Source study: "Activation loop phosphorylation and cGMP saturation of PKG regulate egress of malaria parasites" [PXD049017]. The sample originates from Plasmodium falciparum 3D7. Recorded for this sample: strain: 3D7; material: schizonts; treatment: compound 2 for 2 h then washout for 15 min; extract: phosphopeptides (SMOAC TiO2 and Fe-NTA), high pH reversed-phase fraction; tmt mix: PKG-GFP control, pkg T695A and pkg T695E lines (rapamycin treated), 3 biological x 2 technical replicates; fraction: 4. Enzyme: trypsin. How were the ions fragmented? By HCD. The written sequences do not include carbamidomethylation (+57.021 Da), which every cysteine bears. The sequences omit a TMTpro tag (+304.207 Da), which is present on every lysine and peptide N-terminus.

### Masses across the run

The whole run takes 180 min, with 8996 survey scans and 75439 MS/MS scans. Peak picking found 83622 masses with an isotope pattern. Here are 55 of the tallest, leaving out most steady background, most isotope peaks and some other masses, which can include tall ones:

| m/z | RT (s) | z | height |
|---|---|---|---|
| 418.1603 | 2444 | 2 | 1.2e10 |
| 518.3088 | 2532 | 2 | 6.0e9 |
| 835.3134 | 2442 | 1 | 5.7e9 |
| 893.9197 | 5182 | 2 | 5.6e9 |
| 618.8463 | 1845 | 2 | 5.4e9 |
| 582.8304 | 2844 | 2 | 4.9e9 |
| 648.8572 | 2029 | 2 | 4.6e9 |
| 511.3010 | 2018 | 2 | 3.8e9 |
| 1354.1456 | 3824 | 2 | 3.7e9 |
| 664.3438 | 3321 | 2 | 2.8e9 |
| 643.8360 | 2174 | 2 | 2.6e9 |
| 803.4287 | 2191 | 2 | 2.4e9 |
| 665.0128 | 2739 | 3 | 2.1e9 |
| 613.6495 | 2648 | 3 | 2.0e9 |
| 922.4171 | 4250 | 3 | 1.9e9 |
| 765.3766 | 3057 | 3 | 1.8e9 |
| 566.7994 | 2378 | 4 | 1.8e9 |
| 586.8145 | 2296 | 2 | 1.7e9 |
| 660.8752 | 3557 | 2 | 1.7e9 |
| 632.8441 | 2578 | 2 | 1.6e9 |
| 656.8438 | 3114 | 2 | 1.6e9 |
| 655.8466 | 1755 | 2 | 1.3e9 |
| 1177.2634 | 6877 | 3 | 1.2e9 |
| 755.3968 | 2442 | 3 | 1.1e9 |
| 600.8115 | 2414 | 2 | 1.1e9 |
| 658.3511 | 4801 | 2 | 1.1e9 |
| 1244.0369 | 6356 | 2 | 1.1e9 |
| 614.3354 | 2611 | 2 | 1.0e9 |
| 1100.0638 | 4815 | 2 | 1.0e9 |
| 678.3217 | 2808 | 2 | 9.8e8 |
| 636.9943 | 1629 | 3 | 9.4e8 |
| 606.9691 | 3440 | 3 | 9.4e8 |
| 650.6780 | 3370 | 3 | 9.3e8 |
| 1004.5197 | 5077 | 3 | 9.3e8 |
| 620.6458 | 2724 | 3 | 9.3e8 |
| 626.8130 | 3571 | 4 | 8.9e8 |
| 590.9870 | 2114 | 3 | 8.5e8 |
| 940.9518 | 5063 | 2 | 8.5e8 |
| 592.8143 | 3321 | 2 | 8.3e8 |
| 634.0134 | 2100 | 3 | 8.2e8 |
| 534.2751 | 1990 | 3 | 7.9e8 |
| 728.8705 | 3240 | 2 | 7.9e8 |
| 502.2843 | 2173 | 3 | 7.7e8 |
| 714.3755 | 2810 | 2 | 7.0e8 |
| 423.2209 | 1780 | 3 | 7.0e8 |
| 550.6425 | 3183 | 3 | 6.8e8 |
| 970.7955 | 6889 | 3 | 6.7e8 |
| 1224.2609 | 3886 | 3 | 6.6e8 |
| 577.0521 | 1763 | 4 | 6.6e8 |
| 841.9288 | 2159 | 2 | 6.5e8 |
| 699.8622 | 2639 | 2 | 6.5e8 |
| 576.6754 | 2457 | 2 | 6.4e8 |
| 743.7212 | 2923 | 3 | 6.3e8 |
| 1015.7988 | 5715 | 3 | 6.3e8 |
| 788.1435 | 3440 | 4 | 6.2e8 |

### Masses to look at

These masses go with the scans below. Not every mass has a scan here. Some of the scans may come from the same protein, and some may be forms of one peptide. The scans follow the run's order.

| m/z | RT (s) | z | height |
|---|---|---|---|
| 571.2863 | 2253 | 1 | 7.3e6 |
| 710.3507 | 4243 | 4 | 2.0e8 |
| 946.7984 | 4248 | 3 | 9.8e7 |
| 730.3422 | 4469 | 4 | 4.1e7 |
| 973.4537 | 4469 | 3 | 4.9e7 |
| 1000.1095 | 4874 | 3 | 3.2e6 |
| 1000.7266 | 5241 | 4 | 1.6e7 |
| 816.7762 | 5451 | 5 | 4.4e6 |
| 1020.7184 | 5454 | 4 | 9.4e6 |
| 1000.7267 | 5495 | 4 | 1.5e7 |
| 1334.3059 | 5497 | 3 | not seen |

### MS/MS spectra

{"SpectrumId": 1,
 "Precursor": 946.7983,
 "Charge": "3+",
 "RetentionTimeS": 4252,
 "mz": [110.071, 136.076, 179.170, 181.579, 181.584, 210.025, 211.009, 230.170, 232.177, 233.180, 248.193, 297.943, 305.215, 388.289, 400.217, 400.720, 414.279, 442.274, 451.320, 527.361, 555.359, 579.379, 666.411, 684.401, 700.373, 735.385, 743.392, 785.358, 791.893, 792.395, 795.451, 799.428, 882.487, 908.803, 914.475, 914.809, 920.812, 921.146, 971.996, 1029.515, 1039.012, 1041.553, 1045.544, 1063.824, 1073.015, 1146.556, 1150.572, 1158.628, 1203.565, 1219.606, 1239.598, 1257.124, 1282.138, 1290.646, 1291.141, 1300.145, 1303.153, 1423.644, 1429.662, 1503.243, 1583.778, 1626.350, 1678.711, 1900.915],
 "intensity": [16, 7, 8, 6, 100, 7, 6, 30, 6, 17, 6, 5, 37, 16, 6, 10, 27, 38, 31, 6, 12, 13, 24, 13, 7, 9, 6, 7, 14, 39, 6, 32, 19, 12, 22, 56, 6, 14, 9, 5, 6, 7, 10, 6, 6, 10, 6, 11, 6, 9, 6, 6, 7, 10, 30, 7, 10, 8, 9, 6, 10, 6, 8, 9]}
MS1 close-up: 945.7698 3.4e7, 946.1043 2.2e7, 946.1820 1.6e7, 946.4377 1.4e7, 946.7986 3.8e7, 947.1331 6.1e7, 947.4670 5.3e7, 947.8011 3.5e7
Marked peaks: 110.071: immonium H, 136.076: immonium Y, 305.215: intact tag, 400.217: b4++, 414.279: a1+, 442.274: b1+, 451.320: y1+, 527.361: a2+, 555.359: b2+, 579.379: y2+, 666.411: y3+, 684.401: b3+, 791.893: b11-H3PO4++, 795.451: y4+, 799.428: b4+, 882.487: y5+, 1041.553: b6+, 1045.544: y6+, 1158.628: y7+, 1423.644: y9-NH3+
Proposed sequence: HLEDLERSNS[+79.9663]DIYSESQK 50%; or HLEDLERS[+79.9663]NSDIYSESQK 50%
Localization is not certain.

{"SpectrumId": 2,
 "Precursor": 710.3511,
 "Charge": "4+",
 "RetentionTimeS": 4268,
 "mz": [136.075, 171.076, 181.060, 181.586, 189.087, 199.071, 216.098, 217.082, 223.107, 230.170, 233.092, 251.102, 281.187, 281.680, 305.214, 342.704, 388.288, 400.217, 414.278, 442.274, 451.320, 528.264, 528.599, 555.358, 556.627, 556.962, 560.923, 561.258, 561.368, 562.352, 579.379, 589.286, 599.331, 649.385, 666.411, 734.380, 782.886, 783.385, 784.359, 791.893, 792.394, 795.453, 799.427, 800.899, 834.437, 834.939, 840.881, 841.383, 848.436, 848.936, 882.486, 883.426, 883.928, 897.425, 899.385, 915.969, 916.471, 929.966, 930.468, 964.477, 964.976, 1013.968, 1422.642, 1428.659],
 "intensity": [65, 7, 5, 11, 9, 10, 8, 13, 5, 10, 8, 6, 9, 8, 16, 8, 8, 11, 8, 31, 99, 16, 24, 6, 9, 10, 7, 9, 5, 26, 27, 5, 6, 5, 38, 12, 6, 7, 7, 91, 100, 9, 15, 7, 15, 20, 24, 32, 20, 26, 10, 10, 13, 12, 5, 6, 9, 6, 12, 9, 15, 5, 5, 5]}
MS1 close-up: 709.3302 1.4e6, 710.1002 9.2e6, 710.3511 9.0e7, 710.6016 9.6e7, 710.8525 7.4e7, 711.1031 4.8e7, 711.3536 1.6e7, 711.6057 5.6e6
Marked peaks: 136.075: immonium Y, 189.087: internal-SE-CO, 199.071: internal-SE-H2O, 216.098: internal-SQ, 217.082: internal-SE, 223.107: internal-YS-CO, 233.092: internal-YS-H2O, 251.102: internal-YS, 281.680: y2-NH3++, 305.214: intact tag, 342.704: b3++, 400.217: b4++, 414.278: a1+, 442.274: b1+, 451.320: y1+, 555.358: b2+, 560.923: b11+++, 561.258: b11+++ isotope, 561.368: y2-H2O+, 562.352: y2-NH3+, 579.379: y2+, 599.331: b7++, 649.385: y3-NH3+, 666.411: y3+, 734.380: b10-H3PO4++, 791.893: b11-H3PO4++, 792.394: b11-H3PO4++ isotope, 795.453: y4+, 799.427: b4+, 840.881: b11++, 841.383: b11++ isotope, 848.436: b12-H3PO4++, 848.936: b12-H3PO4++ isotope, 882.486: y5+, 897.425: b12++, 929.966: b13-H3PO4++, 930.468: b13-H3PO4++ isotope, 1422.642: y9-H2O+
Proposed sequence: HLEDLERSNS[+79.9663]DIYSESQK 60%; or HLEDLERS[+79.9663]NSDIYSESQK 35%
Localization is not certain.

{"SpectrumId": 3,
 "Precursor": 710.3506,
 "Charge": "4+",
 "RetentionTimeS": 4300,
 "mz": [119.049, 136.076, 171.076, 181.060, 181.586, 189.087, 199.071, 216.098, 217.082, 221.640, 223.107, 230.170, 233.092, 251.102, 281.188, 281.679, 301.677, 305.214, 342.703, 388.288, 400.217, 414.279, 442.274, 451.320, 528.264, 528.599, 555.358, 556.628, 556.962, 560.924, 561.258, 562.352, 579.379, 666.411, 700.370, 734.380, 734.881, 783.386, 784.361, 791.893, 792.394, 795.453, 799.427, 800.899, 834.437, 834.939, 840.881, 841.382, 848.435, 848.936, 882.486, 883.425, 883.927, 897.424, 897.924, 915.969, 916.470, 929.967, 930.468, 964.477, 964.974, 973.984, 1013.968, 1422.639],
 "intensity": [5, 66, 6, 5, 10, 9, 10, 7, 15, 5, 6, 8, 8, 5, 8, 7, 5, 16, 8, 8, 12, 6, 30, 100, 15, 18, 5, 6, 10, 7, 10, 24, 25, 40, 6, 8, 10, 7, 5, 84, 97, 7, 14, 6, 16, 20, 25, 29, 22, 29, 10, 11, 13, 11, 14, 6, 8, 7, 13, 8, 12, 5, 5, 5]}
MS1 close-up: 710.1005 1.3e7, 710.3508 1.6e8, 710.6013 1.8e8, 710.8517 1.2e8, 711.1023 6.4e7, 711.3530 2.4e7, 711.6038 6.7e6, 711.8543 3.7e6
Marked peaks: 136.076: immonium Y, 189.087: internal-SE-CO, 199.071: internal-SE-H2O, 216.098: internal-SQ, 217.082: internal-SE, 221.640: b1++, 223.107: internal-YS-CO, 233.092: internal-YS-H2O, 251.102: internal-YS, 281.679: y2-NH3++, 305.214: intact tag, 342.703: b3++, 400.217: b4++, 414.279: a1+, 442.274: b1+, 451.320: y1+, 555.358: b2+, 560.924: b11+++, 561.258: b11+++ isotope, 562.352: y2-NH3+, 579.379: y2+, 666.411: y3+, 734.380: b10-H3PO4++, 734.881: b10-H3PO4++ isotope, 791.893: b11-H3PO4++, 792.394: b11-H3PO4++ isotope, 795.453: y4+, 799.427: b4+, 840.881: b11++, 841.382: b11++ isotope, 848.435: b12-H3PO4++, 848.936: b12-H3PO4++ isotope, 882.486: y5+, 897.424: b12++, 897.924: b12++ isotope, 929.967: b13-H3PO4++, 930.468: b13-H3PO4++ isotope
Proposed sequence: HLEDLERS[+79.9663]NSDIYSESQK 50%; or HLEDLERSNS[+79.9663]DIYSESQK 50%
Localization is not certain.

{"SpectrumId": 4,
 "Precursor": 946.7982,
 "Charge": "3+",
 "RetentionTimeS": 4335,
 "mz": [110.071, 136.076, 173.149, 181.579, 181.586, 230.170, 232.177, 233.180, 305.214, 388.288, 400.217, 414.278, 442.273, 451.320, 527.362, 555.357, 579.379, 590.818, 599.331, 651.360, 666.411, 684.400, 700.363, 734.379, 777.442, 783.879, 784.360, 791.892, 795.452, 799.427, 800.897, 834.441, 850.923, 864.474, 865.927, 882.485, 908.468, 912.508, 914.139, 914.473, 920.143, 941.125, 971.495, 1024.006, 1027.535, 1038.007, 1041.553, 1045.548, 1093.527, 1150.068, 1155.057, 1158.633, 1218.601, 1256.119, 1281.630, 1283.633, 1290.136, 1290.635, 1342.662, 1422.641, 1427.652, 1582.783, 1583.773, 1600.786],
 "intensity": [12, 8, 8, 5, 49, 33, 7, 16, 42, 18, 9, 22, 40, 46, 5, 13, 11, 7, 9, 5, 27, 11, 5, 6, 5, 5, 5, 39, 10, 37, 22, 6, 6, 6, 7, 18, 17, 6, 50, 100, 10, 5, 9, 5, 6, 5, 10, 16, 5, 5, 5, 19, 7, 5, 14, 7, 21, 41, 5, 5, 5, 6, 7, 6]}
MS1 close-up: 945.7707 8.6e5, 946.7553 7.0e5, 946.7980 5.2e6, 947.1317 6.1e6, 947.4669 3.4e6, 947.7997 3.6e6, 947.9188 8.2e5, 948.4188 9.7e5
Marked peaks: 110.071: immonium H, 136.076: immonium Y, 305.214: intact tag, 400.217: b4++, 414.278: a1+, 442.273: b1+, 451.320: y1+, 527.362: a2+, 555.357: b2+, 579.379: y2+, 590.818: b7-NH3++, 599.331: b7++, 666.411: y3+, 684.400: b3+, 734.379: b10-H3PO4++, 777.442: y4-H2O+, 791.892: b11-H3PO4++, 795.452: y4+, 799.427: b4+, 864.474: y5-H2O+, 882.485: y5+, 912.508: b5+, 914.139: precursor-H3PO4+++, 914.473: precursor-H3PO4+++ isotope, 941.125: precursor-NH3+++, 971.495: y14-H3PO4++, 1027.535: y6-H2O+, 1038.007: b15-H3PO4++, 1041.553: b6+, 1045.548: y6+, 1093.527: y16-H3PO4++, 1150.068: y17-H3PO4++, 1158.633: y7+, 1422.641: y9-H2O+, 1582.783: b11-H3PO4+, 1583.773: b11-H3PO4+ isotope
Proposed sequence: HLEDLERSNS[+79.9663]DIYSESQK 70%; or HLEDLERS[+79.9663]NSDIYSESQK 30%
Localization is not certain.

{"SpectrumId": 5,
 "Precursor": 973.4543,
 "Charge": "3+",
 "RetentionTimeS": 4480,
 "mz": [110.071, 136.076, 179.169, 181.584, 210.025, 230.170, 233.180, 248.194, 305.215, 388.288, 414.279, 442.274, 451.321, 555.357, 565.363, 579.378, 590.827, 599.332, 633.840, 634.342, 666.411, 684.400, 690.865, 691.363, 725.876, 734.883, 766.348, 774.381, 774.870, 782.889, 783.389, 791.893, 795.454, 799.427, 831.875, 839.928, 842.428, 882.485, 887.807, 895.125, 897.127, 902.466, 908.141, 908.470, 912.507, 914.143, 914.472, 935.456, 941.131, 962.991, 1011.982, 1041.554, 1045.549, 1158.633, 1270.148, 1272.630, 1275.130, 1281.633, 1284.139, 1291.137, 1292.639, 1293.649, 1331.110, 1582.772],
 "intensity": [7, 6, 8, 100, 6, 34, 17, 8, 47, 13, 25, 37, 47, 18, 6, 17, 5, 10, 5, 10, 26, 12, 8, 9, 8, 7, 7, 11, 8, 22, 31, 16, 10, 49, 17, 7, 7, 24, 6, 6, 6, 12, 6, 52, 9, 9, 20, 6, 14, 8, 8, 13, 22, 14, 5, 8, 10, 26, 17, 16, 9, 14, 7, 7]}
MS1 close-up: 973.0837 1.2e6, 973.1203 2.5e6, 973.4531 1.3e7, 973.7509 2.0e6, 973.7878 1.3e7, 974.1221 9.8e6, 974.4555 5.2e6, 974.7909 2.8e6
Marked peaks: 110.071: immonium H, 136.076: immonium Y, 305.215: intact tag, 414.279: a1+, 442.274: b1+, 451.321: y1+, 555.357: b2+, 579.378: y2+, 599.332: b7++, 633.840: b8-H3PO4++, 666.411: y3+, 684.400: b3+, 690.865: b9-H3PO4++, 691.363: b9-H3PO4++ isotope, 795.454: y4+, 799.427: b4+, 831.875: b11-H3PO4++, 882.485: y5+, 912.507: b5+, 1041.554: b6+, 1045.549: y6+, 1158.633: y7+
Proposed sequence: HLEDLERS[+79.9663]NS[+79.9663]DIYSESQK 98%

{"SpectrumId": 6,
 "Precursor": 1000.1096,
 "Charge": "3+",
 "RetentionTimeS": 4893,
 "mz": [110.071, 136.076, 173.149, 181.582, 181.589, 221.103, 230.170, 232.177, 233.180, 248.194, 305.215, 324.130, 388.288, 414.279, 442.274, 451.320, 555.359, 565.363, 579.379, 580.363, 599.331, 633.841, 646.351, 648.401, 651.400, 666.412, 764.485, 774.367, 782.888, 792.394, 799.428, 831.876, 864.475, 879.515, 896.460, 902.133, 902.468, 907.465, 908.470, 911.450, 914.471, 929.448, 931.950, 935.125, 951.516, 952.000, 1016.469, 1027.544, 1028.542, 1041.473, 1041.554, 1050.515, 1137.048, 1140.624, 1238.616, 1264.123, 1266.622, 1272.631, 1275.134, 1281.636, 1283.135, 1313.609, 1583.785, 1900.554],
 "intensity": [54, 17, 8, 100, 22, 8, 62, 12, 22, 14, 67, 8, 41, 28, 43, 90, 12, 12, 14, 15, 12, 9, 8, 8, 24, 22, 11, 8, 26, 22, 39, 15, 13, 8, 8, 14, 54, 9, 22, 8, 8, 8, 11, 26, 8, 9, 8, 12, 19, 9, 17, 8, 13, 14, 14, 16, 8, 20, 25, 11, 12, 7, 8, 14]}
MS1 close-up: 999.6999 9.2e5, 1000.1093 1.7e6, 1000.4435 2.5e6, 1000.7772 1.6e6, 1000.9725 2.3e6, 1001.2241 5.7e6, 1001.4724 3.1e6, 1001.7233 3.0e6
Against scan 5, the neutral mass is about 79.97 Da heavier. Shared peaks include that scan's b1+, b2+, b4+, b6+, b7++, y1+, y2+ and y3+.
Marked peaks: 110.071: immonium H, 136.076: immonium Y, 305.215: intact tag, 414.279: a1+, 442.274: b1+, 451.320: y1+, 555.359: b2+, 579.379: y2+, 599.331: b7++, 633.841: b8-H3PO4++, 648.401: y3-H2O+, 666.412: y3+, 774.367: b10-H3PO4++, 799.428: b4+, 831.876: b11-H3PO4++, 864.475: y5-H3PO4+, 1027.544: y6-H3PO4+, 1041.554: b6+, 1140.624: y7-H3PO4+
Proposed sequence: HLEDLERS[+79.9663]NS[+79.9663]DIYS[+79.9663]ESQK 90%; or HLEDLERS[+79.9663]NS[+79.9663]DIYSES[+79.9663]QK 5%
Localization is not certain.

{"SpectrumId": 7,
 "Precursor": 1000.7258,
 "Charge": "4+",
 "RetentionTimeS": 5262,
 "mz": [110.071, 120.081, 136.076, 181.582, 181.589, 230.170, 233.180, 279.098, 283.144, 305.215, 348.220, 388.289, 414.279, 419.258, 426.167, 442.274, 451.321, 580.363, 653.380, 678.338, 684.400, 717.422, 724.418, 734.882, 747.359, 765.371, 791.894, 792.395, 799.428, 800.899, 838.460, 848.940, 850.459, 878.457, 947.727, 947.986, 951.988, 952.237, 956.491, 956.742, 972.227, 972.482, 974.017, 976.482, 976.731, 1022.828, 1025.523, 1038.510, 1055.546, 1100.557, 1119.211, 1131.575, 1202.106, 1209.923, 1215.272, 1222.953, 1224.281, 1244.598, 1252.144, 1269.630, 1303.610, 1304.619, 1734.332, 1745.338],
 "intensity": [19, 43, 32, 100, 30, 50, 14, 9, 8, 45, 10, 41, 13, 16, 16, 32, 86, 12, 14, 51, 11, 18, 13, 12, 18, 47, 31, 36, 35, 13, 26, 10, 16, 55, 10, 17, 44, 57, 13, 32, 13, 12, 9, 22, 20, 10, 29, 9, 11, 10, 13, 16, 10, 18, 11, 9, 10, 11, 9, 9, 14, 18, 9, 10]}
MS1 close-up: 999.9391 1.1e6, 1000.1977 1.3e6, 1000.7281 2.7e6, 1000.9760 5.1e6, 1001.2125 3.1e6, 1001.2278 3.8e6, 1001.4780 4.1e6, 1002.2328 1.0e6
Marked peaks: 110.071: immonium H, 120.081: immonium F, 136.076: immonium Y, 305.215: intact tag, 414.279: a1+, 442.274: b1+, 451.321: y1+, 653.380: y3+, 684.400: b3+, 724.418: y4+, 791.894: b11-H2O++, 792.395: b11-H2O++ isotope, 799.428: b4+, 800.899: b11++, 838.460: y5+, 1100.557: y7+
Proposed sequence: HLEDLERSNSDIYS[+79.9663]ES[+79.9663]QKFDNASDK 15%; or HLEDLERS[+79.9663]NSDIYS[+79.9663]ESQKFDNASDK 15%; or HLEDLERSNS[+79.9663]DIYS[+79.9663]ESQKFDNASDK 10%; or HLEDLERS[+79.9663]NSDIYSES[+79.9663]QKFDNASDK 10%
Localization is not certain.

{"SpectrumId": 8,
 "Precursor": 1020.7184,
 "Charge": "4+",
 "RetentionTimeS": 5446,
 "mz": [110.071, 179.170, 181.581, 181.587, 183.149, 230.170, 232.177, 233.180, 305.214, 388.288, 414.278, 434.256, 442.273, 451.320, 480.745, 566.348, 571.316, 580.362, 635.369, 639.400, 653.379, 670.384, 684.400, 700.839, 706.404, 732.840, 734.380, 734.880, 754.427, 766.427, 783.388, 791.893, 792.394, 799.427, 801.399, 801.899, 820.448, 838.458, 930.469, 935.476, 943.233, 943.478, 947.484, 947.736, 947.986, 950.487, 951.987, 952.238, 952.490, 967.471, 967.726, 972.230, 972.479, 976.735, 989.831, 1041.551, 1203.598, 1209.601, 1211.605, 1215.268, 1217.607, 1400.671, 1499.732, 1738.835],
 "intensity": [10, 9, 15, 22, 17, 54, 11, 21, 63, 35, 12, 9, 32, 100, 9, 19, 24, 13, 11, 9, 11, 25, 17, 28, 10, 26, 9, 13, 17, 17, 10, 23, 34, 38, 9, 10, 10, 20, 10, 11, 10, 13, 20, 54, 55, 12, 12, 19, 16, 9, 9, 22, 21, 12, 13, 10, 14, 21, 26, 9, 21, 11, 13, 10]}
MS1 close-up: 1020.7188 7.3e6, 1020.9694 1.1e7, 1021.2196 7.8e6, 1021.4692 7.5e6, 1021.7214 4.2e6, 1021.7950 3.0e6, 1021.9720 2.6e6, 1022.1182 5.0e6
Marked peaks: 110.071: immonium H, 305.214: intact tag, 414.278: a1+, 442.273: b1+, 451.320: y1+, 566.348: y2+, 635.369: y3-H3PO4+, 684.400: b3+, 706.404: y4-H3PO4+, 734.380: b10-H3PO4++, 734.880: b10-H3PO4++ isotope, 791.893: b11-H3PO4++, 792.394: b11-H3PO4++ isotope, 799.427: b4+, 820.448: y5-H3PO4+, 935.476: y6-H3PO4+, 1041.551: b6+
Proposed sequence: HLEDLERSNS[+79.9663]DIYS[+79.9663]ESQKFDNAS[+79.9663]DK 20%; or HLEDLERSNS[+79.9663]DIYSES[+79.9663]QKFDNAS[+79.9663]DK 15%; or HLEDLERS[+79.9663]NSDIYS[+79.9663]ESQKFDNAS[+79.9663]DK 10%; or HLEDLERS[+79.9663]NSDIYSES[+79.9663]QKFDNAS[+79.9663]DK 10%
Localization is not certain.

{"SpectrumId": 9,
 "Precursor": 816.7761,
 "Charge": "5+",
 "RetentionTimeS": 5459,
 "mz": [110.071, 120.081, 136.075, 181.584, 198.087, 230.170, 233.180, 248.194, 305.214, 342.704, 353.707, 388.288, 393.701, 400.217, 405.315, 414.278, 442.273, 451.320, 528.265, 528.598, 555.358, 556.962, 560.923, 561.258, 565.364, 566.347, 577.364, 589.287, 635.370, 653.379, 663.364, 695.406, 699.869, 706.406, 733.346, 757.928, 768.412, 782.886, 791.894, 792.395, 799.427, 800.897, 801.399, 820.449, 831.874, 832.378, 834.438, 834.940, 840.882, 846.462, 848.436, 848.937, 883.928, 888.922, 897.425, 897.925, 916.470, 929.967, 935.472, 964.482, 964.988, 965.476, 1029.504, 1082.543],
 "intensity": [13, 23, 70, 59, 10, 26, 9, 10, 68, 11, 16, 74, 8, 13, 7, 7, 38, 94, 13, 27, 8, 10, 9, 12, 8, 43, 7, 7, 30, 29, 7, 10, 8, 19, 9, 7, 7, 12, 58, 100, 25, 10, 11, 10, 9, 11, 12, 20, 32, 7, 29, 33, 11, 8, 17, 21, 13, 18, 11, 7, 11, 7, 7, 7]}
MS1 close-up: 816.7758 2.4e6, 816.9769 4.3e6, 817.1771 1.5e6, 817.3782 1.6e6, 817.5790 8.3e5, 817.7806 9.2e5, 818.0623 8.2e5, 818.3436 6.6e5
Relative to scan 6, the neutral mass is about 1081.54 Da heavier. Recurring here: that scan's b1+, b2+, b4+ and y1+.
Marked peaks: 110.071: immonium H, 120.081: immonium F, 136.075: immonium Y, 305.214: intact tag, 342.704: b3++, 353.707: y4-H3PO4++, 400.217: b4++, 414.278: a1+, 442.273: b1+, 451.320: y1+, 555.358: b2+, 560.923: b11+++, 561.258: b11+++ isotope, 566.347: y2+, 635.370: y3-H3PO4+, 695.406: internal-KFD, 699.869: b9++, 706.406: y4-H3PO4+, 733.346: y3+, 757.928: y8-H3PO4++, 791.894: b11-H3PO4++, 792.395: b11-H3PO4++ isotope, 799.427: b4+, 820.449: y5-H3PO4+, 831.874: b11-H2O++, 832.378: b11-H2O++ isotope, 840.882: b11++, 848.436: b12-H3PO4++, 848.937: b12-H3PO4++ isotope, 897.425: b12++, 897.925: b12++ isotope, 929.967: b13-H3PO4++, 935.472: y6-H3PO4+, 1082.543: y7-H3PO4+
Proposed sequence: HLEDLERSNS[+79.9663]DIYSES[+79.9663]QKFDNAS[+79.9663]DK 50%; or HLEDLERSNS[+79.9663]DIYS[+79.9663]ESQKFDNAS[+79.9663]DK 35%; or HLEDLERS[+79.9663]NSDIYSES[+79.9663]QKFDNAS[+79.9663]DK 5%
Localization is not certain.

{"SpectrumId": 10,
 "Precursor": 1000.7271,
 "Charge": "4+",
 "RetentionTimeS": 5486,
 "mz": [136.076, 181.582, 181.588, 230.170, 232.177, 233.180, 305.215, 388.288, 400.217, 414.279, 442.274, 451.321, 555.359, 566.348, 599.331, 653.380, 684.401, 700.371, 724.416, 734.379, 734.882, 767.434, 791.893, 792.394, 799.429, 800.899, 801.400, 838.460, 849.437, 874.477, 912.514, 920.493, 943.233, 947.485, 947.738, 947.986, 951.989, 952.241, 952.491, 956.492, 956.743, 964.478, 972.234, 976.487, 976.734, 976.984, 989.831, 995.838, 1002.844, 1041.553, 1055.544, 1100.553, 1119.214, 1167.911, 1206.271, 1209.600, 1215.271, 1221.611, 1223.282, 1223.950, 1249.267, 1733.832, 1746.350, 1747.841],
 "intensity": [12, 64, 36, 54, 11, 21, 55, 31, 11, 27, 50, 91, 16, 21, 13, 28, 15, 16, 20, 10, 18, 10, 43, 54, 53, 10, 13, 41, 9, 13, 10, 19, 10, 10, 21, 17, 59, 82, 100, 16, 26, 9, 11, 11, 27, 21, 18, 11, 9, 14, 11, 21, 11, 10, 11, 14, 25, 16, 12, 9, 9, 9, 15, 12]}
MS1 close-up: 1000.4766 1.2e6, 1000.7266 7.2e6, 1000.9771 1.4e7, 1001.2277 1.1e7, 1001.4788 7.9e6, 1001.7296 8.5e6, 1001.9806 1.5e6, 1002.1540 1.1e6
Marked peaks: 136.076: immonium Y, 305.215: intact tag, 400.217: b4++, 414.279: a1+, 442.274: b1+, 451.321: y1+, 555.359: b2+, 566.348: y2+, 599.331: b7++, 653.380: y3+, 684.401: b3+, 724.416: y4+, 734.379: b10-H3PO4++, 734.882: b10-H3PO4++ isotope, 791.893: b11-H3PO4++, 792.394: b11-H3PO4++ isotope, 799.429: b4+, 838.460: y5+, 874.477: y10++, 912.514: b5+, 1041.553: b6+, 1100.553: y7+
Proposed sequence: HLEDLERSNS[+79.9663]DIYS[+79.9663]ESQKFDNASDK 40%; or HLEDLERSNS[+79.9663]DIY[+79.9663]SESQKFDNASDK 20%; or HLEDLERS[+79.9663]NSDIYS[+79.9663]ESQKFDNASDK 15%; or HLEDLERS[+79.9663]NSDIY[+79.9663]SESQKFDNASDK 10%
Localization is not certain.

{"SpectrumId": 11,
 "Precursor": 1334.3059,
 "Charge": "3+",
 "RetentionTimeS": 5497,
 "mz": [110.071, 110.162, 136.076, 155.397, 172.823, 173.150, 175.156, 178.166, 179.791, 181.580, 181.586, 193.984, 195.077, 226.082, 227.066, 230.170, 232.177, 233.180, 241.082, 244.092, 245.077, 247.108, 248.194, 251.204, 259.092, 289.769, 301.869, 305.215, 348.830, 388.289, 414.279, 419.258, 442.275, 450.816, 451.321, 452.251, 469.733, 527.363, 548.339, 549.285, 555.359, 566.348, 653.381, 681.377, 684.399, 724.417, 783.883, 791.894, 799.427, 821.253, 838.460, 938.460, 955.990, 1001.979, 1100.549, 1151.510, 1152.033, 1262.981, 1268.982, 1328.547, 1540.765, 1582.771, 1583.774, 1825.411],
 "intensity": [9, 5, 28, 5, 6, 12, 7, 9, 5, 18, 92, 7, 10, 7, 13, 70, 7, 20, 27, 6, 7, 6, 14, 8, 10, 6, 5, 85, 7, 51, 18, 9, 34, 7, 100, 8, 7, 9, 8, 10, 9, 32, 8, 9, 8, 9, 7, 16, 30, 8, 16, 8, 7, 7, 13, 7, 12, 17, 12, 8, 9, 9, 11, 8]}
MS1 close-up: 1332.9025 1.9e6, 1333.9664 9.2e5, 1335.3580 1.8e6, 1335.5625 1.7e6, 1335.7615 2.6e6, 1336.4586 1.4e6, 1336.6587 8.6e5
Marked peaks: 110.071: immonium H, 136.076: immonium Y, 305.215: intact tag, 414.279: a1+, 442.275: b1+, 451.321: y1+, 527.363: a2+, 548.339: y2-H2O+, 555.359: b2+, 566.348: y2+, 653.381: y3+, 684.399: b3+, 724.417: y4+, 791.894: b11-H3PO4++, 799.427: b4+, 838.460: y5+, 1100.549: y7+, 1582.771: b11-H3PO4+, 1583.774: b11-H3PO4+ isotope
Proposed sequence: HLEDLERSNS[+79.9663]DIYS[+79.9663]ESQKFDNASDK picked at isotope +1 20%; or HLEDLERSNS[+79.9663]DIYSES[+79.9663]QKFDNASDK picked at isotope +1 15%; or HLEDLERS[+79.9663]NSDIYS[+79.9663]ESQKFDNASDK picked at isotope +1 15%; or HLEDLERSNS[+79.9663]DIY[+79.9663]SESQKFDNASDK picked at isotope +1 10%
Localization is not certain.

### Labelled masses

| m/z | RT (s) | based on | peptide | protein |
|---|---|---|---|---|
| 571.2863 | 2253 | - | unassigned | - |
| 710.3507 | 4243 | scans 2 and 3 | HLEDLERSNS[+79.9663]DIYSESQK (site uncertain) | GAP45 |
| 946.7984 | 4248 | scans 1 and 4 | HLEDLERSNS[+79.9663]DIYSESQK (site uncertain) | GAP45 |
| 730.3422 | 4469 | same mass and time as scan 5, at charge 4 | HLEDLERS[+79.9663]NS[+79.9663]DIYSESQK | GAP45 |
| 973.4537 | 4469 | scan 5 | HLEDLERS[+79.9663]NS[+79.9663]DIYSESQK | GAP45 |
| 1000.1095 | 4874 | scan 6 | HLEDLERS[+79.9663]NS[+79.9663]DIYS[+79.9663]ESQK (site uncertain) | GAP45 |
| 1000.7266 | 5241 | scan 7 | HLEDLERSNSDIYS[+79.9663]ES[+79.9663]QKFDNASDK (only a guess) | GAP45, if the peptide is right |
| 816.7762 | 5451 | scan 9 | HLEDLERSNS[+79.9663]DIYSES[+79.9663]QKFDNAS[+79.9663]DK (site uncertain) | GAP45 |
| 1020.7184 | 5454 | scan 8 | HLEDLERSNS[+79.9663]DIYS[+79.9663]ESQKFDNAS[+79.9663]DK (only a guess) | GAP45, if the peptide is right |
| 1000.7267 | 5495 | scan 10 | HLEDLERSNS[+79.9663]DIYS[+79.9663]ESQKFDNASDK (site uncertain) | GAP45 |
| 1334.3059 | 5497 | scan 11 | HLEDLERSNS[+79.9663]DIYS[+79.9663]ESQKFDNASDK picked at isotope +1 (only a guess) | GAP45, if the peptide is right |

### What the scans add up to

- Scans 1, 2, 3, 4, 5, 6, 9 and 10: 2 peptides of Glideosome-associated protein 45 (GAP45, Q8I5I8). These scans cover residues 94-118 of its 204 residues. Scans 7, 8 and 11 may belong here too.